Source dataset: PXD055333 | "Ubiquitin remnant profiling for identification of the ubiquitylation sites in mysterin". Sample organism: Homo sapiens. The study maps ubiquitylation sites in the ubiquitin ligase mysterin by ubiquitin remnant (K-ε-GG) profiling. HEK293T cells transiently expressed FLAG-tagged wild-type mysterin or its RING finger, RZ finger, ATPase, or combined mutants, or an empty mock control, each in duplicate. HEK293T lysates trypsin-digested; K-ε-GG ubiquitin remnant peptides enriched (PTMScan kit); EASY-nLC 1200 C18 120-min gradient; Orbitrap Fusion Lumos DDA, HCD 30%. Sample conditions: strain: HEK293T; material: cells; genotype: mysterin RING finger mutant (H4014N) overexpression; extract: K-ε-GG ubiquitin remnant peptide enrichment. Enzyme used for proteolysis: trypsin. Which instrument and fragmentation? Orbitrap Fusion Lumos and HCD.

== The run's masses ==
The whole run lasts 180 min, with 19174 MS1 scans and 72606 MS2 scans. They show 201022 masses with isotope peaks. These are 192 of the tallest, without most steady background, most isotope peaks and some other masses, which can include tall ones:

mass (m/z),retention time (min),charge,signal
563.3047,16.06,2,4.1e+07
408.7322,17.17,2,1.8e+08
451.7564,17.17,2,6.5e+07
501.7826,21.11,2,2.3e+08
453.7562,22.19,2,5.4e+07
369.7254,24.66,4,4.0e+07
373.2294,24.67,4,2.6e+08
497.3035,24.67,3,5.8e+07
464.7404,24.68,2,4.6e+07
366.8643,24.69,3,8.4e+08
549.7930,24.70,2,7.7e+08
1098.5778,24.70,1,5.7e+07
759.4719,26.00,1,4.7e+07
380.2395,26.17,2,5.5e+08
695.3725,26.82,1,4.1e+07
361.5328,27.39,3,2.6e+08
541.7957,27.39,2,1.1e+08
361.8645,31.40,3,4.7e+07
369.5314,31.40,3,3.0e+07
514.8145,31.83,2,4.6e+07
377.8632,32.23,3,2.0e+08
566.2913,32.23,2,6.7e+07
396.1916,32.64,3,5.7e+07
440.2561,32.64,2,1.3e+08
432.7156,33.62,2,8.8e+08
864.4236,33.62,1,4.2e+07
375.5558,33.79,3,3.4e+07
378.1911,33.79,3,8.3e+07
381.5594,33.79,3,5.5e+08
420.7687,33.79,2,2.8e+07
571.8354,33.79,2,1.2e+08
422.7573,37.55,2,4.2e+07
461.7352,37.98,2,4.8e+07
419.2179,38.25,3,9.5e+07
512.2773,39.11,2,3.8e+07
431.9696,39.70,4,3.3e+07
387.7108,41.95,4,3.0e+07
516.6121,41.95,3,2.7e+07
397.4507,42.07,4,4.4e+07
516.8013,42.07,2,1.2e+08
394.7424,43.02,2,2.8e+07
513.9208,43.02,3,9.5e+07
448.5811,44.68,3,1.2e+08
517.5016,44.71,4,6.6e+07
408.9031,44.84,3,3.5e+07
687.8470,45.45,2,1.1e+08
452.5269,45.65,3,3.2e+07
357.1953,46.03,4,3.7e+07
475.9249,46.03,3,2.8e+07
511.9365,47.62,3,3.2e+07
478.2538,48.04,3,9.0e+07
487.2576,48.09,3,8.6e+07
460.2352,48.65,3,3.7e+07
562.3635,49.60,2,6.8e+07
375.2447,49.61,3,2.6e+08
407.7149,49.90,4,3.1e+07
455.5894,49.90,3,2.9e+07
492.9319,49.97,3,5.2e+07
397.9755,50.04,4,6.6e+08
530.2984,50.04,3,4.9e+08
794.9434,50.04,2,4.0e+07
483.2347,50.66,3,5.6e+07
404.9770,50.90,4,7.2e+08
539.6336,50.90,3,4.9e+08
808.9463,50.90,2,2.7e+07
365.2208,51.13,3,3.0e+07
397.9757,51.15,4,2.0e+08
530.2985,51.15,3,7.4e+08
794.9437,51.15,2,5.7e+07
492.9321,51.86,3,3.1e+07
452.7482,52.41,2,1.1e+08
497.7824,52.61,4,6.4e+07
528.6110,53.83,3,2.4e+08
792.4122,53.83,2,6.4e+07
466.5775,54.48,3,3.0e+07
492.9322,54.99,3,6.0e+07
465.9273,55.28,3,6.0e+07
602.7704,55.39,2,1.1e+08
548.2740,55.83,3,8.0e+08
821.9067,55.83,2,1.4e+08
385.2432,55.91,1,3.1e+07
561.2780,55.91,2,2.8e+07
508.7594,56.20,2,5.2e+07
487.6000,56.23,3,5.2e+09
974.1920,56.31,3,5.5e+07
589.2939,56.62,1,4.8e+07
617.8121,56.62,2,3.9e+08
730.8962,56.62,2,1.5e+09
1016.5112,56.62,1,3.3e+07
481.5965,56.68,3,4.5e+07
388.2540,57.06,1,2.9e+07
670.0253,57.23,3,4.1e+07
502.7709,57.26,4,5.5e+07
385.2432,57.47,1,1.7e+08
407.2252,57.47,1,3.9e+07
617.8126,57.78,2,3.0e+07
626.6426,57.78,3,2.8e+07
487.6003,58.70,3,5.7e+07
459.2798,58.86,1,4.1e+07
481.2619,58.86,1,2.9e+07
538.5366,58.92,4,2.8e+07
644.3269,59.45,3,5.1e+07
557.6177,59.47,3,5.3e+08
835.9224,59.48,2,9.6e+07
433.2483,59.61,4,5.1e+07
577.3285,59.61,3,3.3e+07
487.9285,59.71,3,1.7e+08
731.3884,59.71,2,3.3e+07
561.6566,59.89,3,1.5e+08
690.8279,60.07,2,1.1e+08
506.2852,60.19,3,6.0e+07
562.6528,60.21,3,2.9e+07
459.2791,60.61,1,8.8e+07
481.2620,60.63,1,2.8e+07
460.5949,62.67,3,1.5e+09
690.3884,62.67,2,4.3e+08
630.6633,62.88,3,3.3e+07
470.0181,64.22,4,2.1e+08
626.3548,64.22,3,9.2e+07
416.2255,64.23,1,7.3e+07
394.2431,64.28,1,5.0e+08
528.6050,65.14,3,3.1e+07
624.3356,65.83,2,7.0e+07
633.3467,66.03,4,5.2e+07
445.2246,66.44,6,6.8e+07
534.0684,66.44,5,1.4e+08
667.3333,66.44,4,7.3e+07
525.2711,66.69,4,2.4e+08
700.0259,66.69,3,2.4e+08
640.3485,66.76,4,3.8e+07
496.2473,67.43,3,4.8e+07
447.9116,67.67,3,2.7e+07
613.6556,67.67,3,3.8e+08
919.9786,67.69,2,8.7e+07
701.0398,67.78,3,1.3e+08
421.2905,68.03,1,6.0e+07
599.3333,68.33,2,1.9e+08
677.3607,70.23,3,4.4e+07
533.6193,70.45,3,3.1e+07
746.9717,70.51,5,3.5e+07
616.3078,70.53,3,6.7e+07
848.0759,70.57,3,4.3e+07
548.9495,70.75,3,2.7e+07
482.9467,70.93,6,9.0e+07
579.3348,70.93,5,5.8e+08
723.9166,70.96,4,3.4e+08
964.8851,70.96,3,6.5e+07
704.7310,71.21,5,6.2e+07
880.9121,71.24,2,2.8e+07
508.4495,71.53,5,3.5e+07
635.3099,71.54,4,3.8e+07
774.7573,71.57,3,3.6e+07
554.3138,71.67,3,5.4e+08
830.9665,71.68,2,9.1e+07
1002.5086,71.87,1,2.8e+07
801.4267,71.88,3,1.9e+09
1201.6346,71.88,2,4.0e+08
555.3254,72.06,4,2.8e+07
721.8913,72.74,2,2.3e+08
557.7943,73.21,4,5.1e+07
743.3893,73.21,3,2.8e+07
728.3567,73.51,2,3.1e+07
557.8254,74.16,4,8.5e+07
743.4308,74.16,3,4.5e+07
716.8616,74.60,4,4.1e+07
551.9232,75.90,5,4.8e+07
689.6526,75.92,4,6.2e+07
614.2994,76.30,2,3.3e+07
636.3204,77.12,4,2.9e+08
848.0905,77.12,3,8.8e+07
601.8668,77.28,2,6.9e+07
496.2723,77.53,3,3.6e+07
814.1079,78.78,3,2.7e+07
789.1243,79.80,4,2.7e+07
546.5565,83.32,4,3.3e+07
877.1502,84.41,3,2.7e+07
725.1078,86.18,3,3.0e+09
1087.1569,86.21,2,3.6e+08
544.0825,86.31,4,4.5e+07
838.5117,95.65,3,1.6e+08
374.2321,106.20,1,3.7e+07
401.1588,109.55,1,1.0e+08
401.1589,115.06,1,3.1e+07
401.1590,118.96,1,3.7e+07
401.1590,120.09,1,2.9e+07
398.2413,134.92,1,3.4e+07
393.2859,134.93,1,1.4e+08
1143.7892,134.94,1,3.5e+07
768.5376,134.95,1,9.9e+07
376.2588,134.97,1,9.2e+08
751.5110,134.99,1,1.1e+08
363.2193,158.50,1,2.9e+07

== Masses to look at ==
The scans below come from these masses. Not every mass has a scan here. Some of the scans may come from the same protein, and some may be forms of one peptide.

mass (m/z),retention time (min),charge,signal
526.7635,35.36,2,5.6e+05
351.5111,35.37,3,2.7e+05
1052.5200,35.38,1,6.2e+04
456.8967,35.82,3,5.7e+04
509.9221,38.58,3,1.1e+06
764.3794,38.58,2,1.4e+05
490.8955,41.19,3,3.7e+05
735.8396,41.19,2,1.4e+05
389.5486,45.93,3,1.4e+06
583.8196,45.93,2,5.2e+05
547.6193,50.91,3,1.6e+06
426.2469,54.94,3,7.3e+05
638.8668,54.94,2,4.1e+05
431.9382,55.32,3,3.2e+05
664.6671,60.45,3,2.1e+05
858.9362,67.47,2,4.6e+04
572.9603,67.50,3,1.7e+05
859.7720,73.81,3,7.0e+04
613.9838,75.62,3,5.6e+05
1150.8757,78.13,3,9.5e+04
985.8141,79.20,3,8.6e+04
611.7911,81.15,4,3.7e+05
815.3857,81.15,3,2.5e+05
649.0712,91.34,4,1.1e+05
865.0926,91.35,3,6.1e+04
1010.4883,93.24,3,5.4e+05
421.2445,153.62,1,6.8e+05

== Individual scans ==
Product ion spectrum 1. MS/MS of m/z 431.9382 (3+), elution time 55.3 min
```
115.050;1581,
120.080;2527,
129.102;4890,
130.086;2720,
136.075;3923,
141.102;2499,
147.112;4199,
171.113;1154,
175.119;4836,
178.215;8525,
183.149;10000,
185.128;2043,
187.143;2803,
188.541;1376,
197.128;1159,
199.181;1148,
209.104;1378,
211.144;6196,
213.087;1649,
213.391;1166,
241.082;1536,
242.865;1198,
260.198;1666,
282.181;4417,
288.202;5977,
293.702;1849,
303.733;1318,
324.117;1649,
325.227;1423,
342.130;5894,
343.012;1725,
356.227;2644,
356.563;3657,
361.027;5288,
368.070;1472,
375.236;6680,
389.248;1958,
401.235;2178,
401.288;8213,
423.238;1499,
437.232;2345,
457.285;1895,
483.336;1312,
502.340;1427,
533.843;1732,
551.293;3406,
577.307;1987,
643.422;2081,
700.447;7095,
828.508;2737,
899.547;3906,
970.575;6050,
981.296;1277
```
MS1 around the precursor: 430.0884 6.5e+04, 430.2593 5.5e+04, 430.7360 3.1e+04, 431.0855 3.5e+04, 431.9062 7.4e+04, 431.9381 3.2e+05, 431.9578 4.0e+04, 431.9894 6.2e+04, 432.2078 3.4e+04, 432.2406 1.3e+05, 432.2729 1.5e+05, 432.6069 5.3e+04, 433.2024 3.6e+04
Fragment ions: y1+ +R = 175.119, y2+ +I = 288.202, y3+ +L = 401.288, y4+ +K(+114.04) = 643.422, y5+ +G = 700.447, y6+ +Q = 828.508, y7+ +A = 899.547, y8+ +A = 970.575, b2+ +LP = 211.144, a2+ = 183.149, internal PLA = 282.181
Putative IDs:
1) LPLAAQGK(+114.04)LIR [99%]
From: Ubiquitin-protein ligase E3A (UBE3A, Q05086)

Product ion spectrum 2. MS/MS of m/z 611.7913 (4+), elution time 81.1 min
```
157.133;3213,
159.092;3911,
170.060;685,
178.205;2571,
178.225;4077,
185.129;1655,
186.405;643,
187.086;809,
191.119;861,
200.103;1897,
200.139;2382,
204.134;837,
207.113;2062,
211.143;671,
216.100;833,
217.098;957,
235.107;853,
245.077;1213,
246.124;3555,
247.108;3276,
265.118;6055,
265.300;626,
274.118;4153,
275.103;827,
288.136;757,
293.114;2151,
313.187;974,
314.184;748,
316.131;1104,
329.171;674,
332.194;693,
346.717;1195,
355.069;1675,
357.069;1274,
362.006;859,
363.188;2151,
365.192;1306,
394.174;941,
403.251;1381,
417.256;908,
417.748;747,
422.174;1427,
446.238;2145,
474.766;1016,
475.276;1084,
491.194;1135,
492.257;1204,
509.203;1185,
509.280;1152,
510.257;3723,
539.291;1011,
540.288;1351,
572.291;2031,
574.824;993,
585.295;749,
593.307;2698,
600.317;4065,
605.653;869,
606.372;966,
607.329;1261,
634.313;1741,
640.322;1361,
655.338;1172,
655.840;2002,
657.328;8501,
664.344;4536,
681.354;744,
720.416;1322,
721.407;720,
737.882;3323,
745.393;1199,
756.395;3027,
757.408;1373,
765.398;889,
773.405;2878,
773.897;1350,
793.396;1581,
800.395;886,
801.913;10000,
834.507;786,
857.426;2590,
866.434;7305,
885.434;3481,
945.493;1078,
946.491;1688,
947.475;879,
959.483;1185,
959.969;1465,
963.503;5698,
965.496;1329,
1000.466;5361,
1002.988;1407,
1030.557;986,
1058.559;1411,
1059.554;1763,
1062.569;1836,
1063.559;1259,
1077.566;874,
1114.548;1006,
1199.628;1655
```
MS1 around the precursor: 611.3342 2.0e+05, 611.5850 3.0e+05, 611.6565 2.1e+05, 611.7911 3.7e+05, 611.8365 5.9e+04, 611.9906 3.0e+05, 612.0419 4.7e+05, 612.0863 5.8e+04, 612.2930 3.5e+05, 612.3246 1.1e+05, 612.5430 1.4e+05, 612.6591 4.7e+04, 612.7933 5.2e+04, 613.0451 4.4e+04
Fragment ions: y2+ +GK = 204.134, y3+ +Q = 332.194, y4+ +N = 446.238, y5+ +F = 593.307, y6+ +A = 664.344, y8+ +GK(+114.04) = 963.503, y9+ +V = 1062.569, y10+ +H = 1199.628, y10++ = 600.317, y12++ +FQ = 737.882, y12+++ = 492.257, y13++ +A = 773.405, y14++ +G = 801.913, y15++ +E = 866.434, y16++ +W = 959.483, y17++ +S = 1002.988, b2+ +EY = 293.114, y3-H2O+ = 314.184, y11-NH3++ = 655.840, y14-NH3++ = 793.396, y15-H2O++ = 857.426, b2-H2O+ = 275.103, b3-H2O+ = 422.174, b4-H2O+ = 509.203, a2+ = 265.118, internal QHV = 365.192, W immonium = 159.092
Putative IDs:
1) EYFSWEGAFQHVGK(+114.04)AFNQGK [99%]
From: Elongation factor 1-gamma (EEF1G, P26641)

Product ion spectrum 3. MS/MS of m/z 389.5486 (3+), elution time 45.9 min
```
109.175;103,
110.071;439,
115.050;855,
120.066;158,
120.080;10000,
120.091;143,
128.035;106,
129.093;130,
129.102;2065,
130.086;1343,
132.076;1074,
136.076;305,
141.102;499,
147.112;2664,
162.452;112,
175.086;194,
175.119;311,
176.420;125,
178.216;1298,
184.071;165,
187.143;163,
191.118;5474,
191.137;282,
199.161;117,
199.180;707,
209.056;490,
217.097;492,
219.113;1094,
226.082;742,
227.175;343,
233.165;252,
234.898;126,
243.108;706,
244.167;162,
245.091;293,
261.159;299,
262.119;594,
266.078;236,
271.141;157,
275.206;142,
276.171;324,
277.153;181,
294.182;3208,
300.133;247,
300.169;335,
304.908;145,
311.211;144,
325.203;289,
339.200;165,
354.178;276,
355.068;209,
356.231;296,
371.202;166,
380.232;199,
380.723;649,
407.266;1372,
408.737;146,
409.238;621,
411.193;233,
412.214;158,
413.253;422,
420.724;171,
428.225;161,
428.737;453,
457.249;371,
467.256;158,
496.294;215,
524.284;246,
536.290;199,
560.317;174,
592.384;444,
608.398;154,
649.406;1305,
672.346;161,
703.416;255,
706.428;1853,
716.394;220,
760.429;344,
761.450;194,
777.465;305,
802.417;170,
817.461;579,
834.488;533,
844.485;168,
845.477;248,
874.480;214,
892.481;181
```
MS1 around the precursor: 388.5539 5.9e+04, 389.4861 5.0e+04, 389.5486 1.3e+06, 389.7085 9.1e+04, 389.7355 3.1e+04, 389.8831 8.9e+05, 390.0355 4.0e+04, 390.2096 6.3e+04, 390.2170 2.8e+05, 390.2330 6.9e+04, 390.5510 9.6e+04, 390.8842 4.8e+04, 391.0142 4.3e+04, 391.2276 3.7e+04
Fragment ions: y1+ +K = 147.112, y2+ +F = 294.182, y3+ +I = 407.266, y4+ +K(+114.04) = 649.406, y4++ = 325.203, y5+ +G = 706.428, y6+ +Q = 834.488, b2+ +AF = 219.113, y1-H2O+ = 129.102, y1-NH3+ = 130.086, y2-H2O+ = 276.171, y2-NH3+ = 277.153, y6-NH3+ = 817.461, y6-NH3++ = 409.238, b7-H2O++ = 428.225, a2+ = 191.118, internal IF-CO = 233.165, internal NQ = 243.108, internal IF = 261.159, internal FN = 262.119, internal NQG = 300.133, internal GK(+114.04) = 300.169, internal K(+114.04)I = 356.231, internal GK(+114.04)I = 413.253, internal GK(+114.04)IF = 560.317, F immonium = 120.080
Putative IDs:
1) AFNQGK(+114.04)IFK [99%]
From: Elongation factor 1-gamma (EEF1G, P26641)

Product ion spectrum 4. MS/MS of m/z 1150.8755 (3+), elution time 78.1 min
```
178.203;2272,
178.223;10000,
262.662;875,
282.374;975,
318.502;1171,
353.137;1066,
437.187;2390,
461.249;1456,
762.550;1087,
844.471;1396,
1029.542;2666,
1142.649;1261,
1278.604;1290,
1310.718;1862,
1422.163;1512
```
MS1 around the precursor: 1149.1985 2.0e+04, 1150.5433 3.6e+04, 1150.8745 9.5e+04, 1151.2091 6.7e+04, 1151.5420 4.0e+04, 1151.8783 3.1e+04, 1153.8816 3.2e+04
Fragment ions: y4+ = 461.249, y8+ = 844.471, y10+ +NA = 1029.542, y11+ +L = 1142.649, y13+ +PA = 1310.718, y25++ = 1422.163, b3+ +IYC(+57.02) = 437.187
Putative IDs:
1) IYC(+57.02)VAC(+57.02)QELDSDVDK(+114.04)DNPALNAQAALSQAR at M+1 [60%]
From: Protein ZNRD2 (ZNRD2, O60232), if the peptide is right

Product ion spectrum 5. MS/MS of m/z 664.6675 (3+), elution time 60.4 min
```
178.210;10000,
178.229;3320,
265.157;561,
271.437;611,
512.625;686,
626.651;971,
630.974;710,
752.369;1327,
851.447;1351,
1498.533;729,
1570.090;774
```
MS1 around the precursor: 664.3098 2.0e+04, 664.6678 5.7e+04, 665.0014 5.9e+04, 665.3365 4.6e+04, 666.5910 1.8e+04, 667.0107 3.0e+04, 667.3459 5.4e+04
Fragment ions: y5+ = 752.369, y6+ +V = 851.447
Putative IDs:
1) KTYFTEK(+114.04)EVQQWYK [40%]
2) K(+114.04)TYFTEKEVQQWYK [20%]
The doubt is over which residue is modified.
From: Neuronal calcium sensor 1 (NCS1, P62166), if the peptide is right

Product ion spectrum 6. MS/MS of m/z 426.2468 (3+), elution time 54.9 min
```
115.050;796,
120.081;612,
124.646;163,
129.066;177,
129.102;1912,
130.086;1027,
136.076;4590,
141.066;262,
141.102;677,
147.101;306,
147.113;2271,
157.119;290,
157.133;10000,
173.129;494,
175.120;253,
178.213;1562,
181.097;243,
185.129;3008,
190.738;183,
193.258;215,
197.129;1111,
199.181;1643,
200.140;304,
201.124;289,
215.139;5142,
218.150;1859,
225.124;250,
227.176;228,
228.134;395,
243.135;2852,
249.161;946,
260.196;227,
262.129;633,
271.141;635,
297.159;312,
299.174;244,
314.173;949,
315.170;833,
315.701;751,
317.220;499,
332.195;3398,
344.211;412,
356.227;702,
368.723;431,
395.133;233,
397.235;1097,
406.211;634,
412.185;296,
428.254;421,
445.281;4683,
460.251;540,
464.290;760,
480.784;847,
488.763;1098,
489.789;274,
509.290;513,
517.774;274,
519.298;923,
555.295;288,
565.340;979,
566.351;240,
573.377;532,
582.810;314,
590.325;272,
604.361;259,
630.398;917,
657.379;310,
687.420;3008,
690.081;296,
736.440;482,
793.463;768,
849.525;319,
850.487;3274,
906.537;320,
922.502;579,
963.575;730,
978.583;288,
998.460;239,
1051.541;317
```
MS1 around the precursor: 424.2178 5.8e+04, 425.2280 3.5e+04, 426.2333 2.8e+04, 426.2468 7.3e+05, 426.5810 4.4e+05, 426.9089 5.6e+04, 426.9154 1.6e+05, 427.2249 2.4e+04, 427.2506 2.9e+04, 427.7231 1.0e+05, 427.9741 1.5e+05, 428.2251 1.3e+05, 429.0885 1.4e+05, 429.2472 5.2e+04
Fragment ions: y1+ +K = 147.113, y2+ +A = 218.150, y3+ +N = 332.195, y4+ +I = 445.281, y5+ +K(+114.04) = 687.420, y5++ = 344.211, y6+ +Y = 850.487, y7+ +L = 963.575, b2+ +AL = 185.129, b3+ +E = 314.173, b5+ +LY = 590.325, y1-H2O+ = 129.102, y1-NH3+ = 130.086, y2-H2O+ = 200.140, y2-NH3+ = 201.124, y3-NH3+ = 315.170, y4-NH3+ = 428.254, a2+ = 157.133, internal LE-CO = 215.139, internal LE-H2O = 225.124, internal IN = 228.134, internal LE = 243.135, internal INA = 299.174, internal YK(+114.04) = 406.211, internal LYK(+114.04) = 519.298, Y immonium = 136.076
Putative IDs:
1) ALELYK(+114.04)INAK [99%]
From: Ubiquitin-protein ligase E3A (UBE3A, Q05086)

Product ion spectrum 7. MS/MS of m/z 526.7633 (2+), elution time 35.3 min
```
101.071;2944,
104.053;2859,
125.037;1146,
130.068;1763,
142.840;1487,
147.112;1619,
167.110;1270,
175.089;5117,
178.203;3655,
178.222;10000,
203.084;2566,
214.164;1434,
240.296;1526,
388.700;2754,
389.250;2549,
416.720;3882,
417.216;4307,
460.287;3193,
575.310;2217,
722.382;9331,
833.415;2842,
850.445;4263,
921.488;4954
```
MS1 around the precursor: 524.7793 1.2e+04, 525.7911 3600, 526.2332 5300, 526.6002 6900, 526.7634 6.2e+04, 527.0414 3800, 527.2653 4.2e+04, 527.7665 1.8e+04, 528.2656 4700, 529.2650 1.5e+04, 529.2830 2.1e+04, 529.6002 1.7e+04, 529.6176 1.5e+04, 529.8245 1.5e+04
Fragment ions: y1+ +K = 147.112, y2+ +K(+114.04) = 389.250, y3+ +A = 460.287, y4+ +D = 575.310, y5+ +F = 722.382, y6+ +Q = 850.445, y7+ +A = 921.488, b2+ +MA = 203.084, y6-NH3+ = 833.415, y6-H2O++ = 416.720, a2+ = 175.089, Q immonium = 101.071, M immonium = 104.053
Putative IDs:
1) MAQFDAK(+114.04)K [95%]
From: Elongation factor 1-gamma (EEF1G, P26641)

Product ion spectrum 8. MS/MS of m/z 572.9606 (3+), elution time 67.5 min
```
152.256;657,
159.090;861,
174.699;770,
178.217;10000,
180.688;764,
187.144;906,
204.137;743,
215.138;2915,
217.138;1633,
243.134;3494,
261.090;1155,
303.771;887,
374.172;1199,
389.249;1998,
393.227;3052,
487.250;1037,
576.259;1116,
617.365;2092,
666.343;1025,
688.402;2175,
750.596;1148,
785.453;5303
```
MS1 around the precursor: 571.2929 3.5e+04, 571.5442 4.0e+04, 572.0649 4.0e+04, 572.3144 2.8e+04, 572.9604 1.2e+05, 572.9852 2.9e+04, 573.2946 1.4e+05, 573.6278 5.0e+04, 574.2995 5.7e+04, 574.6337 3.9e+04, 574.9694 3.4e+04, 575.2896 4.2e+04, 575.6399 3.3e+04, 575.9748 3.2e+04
Fragment ions: y2+ +K(+114.04)K = 389.249, y4+ +DL = 617.365, y5+ +A = 688.402, y6+ +P = 785.453, y6++ = 393.227, b2+ +LE = 243.134, b3+ +M = 374.172, b4+ +I = 487.250, a2+ = 215.138, internal EM = 261.090
Putative IDs:
1) LEMIAMENPADLK(+114.04)K [90%]
2) LEMIAMENPADLKK(+114.04) [10%]
The doubt is over which residue is modified.
From: Ubiquitin-protein ligase E3A (UBE3A, Q05086)

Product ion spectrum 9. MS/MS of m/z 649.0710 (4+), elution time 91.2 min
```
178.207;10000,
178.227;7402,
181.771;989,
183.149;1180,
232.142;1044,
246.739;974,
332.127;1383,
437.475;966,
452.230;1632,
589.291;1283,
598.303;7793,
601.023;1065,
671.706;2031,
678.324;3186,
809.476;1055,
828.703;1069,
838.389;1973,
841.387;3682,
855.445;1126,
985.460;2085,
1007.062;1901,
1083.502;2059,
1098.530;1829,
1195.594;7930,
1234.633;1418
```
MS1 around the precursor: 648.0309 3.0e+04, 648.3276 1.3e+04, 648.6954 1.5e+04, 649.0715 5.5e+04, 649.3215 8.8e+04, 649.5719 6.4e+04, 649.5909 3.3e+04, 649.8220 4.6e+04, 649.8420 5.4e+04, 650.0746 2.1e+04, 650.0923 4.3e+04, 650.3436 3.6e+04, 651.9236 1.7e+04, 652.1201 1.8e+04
Fragment ions: y6+ = 838.389, y7+ +F = 985.460, y8+ +L = 1098.530, y9+ +P = 1195.594, y9++ = 598.303, b4+ = 452.230, b6+ +PE = 678.324, b7+ +Y = 841.387, b9+ +LE = 1083.502, y9-H2O++ = 589.291, internal EMA = 332.127
Putative IDs:
1) NLHSPEYLEMALPLFC(+57.02)K(+114.04)AMSK [90%]
From: Ubiquitin-protein ligase E3A (UBE3A, Q05086)

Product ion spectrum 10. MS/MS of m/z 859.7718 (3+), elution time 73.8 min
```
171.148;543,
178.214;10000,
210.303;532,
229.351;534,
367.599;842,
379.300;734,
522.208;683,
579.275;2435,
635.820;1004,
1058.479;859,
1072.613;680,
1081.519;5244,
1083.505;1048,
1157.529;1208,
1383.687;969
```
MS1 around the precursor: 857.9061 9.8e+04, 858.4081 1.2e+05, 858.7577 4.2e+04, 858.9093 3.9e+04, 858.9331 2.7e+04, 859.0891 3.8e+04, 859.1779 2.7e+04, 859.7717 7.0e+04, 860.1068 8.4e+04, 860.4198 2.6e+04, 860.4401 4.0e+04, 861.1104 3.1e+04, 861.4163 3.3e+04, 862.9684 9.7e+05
Fragment ions: y8+ = 1081.519, b9+ = 1058.479, b10+ +V = 1157.529, b10++ = 579.275, b11++ +L = 635.820, b12+ +L = 1383.687
Putative IDs:
1) LPTSHTC(+57.02)FNVLLLPEYSSK(+114.04)EK [85%]
From: Ubiquitin-protein ligase E3A (UBE3A, Q05086)

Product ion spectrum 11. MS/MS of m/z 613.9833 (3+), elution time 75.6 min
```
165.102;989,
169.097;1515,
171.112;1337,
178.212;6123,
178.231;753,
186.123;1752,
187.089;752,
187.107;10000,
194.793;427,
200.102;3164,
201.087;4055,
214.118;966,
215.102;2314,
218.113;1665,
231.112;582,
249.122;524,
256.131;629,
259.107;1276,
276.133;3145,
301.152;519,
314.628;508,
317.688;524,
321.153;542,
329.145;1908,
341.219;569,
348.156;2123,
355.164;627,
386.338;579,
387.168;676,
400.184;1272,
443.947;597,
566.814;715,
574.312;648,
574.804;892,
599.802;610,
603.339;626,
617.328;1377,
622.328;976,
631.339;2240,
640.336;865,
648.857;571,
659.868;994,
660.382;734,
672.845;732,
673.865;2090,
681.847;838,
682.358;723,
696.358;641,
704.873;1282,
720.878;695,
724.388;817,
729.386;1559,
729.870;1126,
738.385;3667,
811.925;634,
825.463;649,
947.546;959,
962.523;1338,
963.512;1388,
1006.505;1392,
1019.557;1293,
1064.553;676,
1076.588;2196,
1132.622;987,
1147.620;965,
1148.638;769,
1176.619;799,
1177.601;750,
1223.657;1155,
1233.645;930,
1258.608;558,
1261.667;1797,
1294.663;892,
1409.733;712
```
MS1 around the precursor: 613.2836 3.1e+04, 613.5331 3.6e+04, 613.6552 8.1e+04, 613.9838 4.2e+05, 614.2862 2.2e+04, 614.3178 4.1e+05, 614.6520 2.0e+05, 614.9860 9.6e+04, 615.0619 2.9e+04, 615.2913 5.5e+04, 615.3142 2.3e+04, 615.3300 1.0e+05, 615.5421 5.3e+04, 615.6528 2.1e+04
Fragment ions: nothing assigned
Putative IDs: no peptide assigned

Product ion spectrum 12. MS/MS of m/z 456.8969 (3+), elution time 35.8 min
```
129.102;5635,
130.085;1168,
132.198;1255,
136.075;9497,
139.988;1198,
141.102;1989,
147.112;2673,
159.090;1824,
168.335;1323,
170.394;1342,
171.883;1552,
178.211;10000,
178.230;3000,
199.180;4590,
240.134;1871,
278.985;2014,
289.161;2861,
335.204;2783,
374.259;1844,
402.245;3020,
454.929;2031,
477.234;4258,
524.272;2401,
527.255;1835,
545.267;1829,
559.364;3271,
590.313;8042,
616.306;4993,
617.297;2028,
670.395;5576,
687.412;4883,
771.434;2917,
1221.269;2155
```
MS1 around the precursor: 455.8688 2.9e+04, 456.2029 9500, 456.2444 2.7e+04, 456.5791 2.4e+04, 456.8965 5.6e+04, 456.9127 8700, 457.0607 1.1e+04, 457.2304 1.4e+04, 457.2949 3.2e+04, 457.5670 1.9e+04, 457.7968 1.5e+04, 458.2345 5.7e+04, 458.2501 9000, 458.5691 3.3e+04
Fragment ions: y1+ +K = 147.112, y4+ +ENS = 477.234, y5+ +L = 590.313, b5+ = 545.267, b6+ +A = 616.306, y1-H2O+ = 129.102, y1-NH3+ = 130.085, b5-H2O+ = 527.255, Y immonium = 136.075
Putative IDs:
1) K(+114.04)GASSAYLENSK [90%]
From: Ubiquitin-protein ligase E3A (UBE3A, Q05086)

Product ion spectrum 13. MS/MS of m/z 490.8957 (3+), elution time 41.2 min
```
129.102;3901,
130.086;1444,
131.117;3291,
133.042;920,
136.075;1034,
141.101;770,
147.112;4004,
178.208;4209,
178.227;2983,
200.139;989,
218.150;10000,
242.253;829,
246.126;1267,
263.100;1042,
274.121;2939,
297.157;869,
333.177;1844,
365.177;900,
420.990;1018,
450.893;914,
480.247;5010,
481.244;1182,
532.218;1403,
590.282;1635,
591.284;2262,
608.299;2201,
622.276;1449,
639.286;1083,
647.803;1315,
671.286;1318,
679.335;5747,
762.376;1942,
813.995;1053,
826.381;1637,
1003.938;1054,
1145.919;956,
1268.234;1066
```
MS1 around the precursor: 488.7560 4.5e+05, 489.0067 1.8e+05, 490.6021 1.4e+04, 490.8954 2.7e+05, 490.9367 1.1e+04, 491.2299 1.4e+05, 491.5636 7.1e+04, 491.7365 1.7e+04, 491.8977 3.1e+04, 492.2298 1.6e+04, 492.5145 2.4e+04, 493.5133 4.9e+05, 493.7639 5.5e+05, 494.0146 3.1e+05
Fragment ions: y1+ +K = 147.112, y2+ +A = 218.150, y3+ +D = 333.177, y4+ +F = 480.247, y5+ +Q = 608.299, y6+ +A = 679.335, y7+ +M(+15.99) = 826.381, b2+ +LC(+57.02) = 274.121, y1-H2O+ = 129.102, y1-NH3+ = 130.086, y2-H2O+ = 200.139, y5-H2O+ = 590.282, y5-NH3+ = 591.284, y7-CH4SO+ = 762.376, a2+ = 246.126, internal FD = 263.100, internal C(+57.02)EK(+114.04) = 532.218, C(cam) immonium = 133.042
Putative IDs:
1) LC(+57.02)EK(+114.04)M(+15.99)AQFDAK [99%]
From: Elongation factor 1-gamma (EEF1G, P26641)

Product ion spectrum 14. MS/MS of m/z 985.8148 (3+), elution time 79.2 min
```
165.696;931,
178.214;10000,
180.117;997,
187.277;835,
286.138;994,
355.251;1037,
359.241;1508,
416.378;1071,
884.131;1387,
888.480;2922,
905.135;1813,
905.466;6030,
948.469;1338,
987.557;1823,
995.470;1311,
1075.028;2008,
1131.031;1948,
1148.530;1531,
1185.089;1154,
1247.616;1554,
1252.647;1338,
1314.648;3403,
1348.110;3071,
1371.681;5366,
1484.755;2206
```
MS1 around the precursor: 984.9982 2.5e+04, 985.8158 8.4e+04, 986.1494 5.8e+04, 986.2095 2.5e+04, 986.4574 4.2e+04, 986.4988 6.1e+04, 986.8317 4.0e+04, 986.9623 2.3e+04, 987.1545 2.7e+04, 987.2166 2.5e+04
Fragment ions: y3+ +AIR = 359.241, y8+ = 888.480, y9+ +V = 987.557, y12+ +PDD = 1314.648, y13+ +G = 1371.681, y14+ +L = 1484.755, b3+ +IGD = 286.138
Putative IDs:
1) IGDSSQGDNNLQK(+114.04)LGPDDVSVDIDAIR [90%]
From: Ubiquitin-protein ligase E3A (UBE3A, Q05086)

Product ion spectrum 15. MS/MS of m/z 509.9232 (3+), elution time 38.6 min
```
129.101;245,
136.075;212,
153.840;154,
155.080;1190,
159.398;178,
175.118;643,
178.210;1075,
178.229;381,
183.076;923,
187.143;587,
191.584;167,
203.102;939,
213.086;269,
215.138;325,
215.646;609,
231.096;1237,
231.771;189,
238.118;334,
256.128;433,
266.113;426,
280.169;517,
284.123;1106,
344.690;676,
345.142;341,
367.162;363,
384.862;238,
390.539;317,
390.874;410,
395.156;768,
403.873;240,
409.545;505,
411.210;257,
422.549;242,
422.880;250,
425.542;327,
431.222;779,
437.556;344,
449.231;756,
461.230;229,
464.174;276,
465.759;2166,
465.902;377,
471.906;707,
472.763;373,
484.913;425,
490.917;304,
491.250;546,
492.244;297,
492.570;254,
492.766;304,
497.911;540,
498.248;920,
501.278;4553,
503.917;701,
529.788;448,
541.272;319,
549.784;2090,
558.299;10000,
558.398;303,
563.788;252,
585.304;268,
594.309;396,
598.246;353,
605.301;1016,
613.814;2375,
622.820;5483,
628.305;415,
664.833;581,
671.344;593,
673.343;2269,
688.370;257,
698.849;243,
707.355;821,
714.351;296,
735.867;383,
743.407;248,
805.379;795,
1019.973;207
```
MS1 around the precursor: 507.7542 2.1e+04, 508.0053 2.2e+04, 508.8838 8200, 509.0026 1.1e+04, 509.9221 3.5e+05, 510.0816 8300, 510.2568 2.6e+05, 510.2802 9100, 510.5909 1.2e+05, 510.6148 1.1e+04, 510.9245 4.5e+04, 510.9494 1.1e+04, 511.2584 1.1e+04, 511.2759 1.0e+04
Fragment ions: y1+ +R = 175.118, y3++ +VR = 215.646, y4++ +E = 280.169, y5+ +E = 688.370, y5++ = 344.690, y6++ +K(+114.04) = 465.759, y7++ +A = 501.278, y8++ +N = 558.299, y9++ +E = 622.820, y10++ +T = 673.343, y10+++ = 449.231, b2+ +(-17.03)-QA = 183.076, b3+ +T = 284.123, b6+ +ENA = 598.246, y5-NH3+ = 671.344, y7-NH3++ = 492.766, y8-NH3++ = 549.784, y9-H2O++ = 613.814, y10-NH3++ = 664.833, b3-H2O+ = 266.113, b4-H2O+ = 395.156, a2+ = 155.080, a3+ = 256.128, parent-H2O+++ = 503.917, internal TE-CO = 203.102, internal TE-H2O = 213.086, internal TE = 231.096, internal TEN = 345.142
Putative IDs:
1) (-17.03)-QATENAK(+114.04)EEVRR [99%]
From: Elongation factor 1-gamma (EEF1G, P26641)

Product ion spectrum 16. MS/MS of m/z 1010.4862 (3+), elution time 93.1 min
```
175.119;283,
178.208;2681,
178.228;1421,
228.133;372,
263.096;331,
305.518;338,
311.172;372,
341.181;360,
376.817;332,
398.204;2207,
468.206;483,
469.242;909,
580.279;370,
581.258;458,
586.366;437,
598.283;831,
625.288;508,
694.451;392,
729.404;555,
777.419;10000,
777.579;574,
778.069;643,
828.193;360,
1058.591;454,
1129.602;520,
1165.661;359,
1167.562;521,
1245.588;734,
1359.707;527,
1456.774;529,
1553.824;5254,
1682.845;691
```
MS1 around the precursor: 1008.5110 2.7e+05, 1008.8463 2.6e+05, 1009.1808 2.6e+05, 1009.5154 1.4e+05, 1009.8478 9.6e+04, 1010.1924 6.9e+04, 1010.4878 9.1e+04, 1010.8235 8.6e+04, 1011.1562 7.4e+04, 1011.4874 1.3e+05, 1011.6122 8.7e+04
Fragment ions: y1+ +R = 175.119, y5+ = 586.366, y8+ +ETK(+114.04) = 1058.591, y11+ +TEA = 1359.707, y12+ +P = 1456.774, y13+ +P = 1553.824, y13++ = 777.419, b3+ +(+42.01)-ALN = 341.181, b4+ +G = 398.204, b5+ +A = 469.242, b6+ +E = 598.283, b6-H2O+ = 580.279, b6-NH3+ = 581.258, internal LN = 228.133
Putative IDs:
1) (+42.01)-ALNGAEVDDFSWEPPTEAETK(+114.04)VLQAR [90%]
From: Protein ZNRD2 (ZNRD2, O60232)

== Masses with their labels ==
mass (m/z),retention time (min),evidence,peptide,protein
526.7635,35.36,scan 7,MAQFDAK(+114.04)K,EEF1G
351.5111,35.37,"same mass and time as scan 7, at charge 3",MAQFDAK(+114.04)K,EEF1G
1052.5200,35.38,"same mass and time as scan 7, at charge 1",MAQFDAK(+114.04)K,EEF1G
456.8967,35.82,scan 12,K(+114.04)GASSAYLENSK,UBE3A
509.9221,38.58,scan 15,(-17.03)-QATENAK(+114.04)EEVRR,EEF1G
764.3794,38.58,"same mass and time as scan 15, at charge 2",(-17.03)-QATENAK(+114.04)EEVRR,EEF1G
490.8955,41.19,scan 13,LC(+57.02)EK(+114.04)M(+15.99)AQFDAK,EEF1G
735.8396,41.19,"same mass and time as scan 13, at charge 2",LC(+57.02)EK(+114.04)M(+15.99)AQFDAK,EEF1G
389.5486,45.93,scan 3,AFNQGK(+114.04)IFK,EEF1G
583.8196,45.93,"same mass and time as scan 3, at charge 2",AFNQGK(+114.04)IFK,EEF1G
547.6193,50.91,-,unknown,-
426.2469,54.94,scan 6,ALELYK(+114.04)INAK,UBE3A
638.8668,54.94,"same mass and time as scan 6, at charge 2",ALELYK(+114.04)INAK,UBE3A
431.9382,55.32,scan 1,LPLAAQGK(+114.04)LIR,UBE3A
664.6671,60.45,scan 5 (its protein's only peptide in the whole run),KTYFTEK(+114.04)EVQQWYK (only a guess),"NCS1, if the peptide is right (rests on one peptide)"
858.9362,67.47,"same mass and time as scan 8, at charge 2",LEMIAMENPADLK(+114.04)K (site uncertain),UBE3A
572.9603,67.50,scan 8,LEMIAMENPADLK(+114.04)K (site uncertain),UBE3A
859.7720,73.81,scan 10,LPTSHTC(+57.02)FNVLLLPEYSSK(+114.04)EK,UBE3A
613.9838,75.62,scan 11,unknown,-
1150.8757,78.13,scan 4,IYC(+57.02)VAC(+57.02)QELDSDVDK(+114.04)DNPALNAQAALSQAR at M+1 (uncertain),"ZNRD2, if the peptide is right"
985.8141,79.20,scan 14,IGDSSQGDNNLQK(+114.04)LGPDDVSVDIDAIR,UBE3A
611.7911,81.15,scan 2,EYFSWEGAFQHVGK(+114.04)AFNQGK,EEF1G
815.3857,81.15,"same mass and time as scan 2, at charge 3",EYFSWEGAFQHVGK(+114.04)AFNQGK,EEF1G
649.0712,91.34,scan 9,NLHSPEYLEMALPLFC(+57.02)K(+114.04)AMSK,UBE3A
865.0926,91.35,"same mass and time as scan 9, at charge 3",NLHSPEYLEMALPLFC(+57.02)K(+114.04)AMSK,UBE3A
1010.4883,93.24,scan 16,(+42.01)-ALNGAEVDDFSWEPPTEAETK(+114.04)VLQAR,ZNRD2
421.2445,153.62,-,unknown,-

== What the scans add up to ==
- Scans 1, 6, 8, 9, 10, 12 and 14: 7 peptides of Ubiquitin-protein ligase E3A (UBE3A, Q05086). These scans cover residues 72-81, 90-101, 214-240, 295-326, 540-553 and 837-857 of its 875 residues.
- Scans 2, 3, 7, 13 and 15: 5 peptides of Elongation factor 1-gamma (EEF1G, P26641). These scans cover residues 126-137, 209-220 and 415-437 of its 437 residues.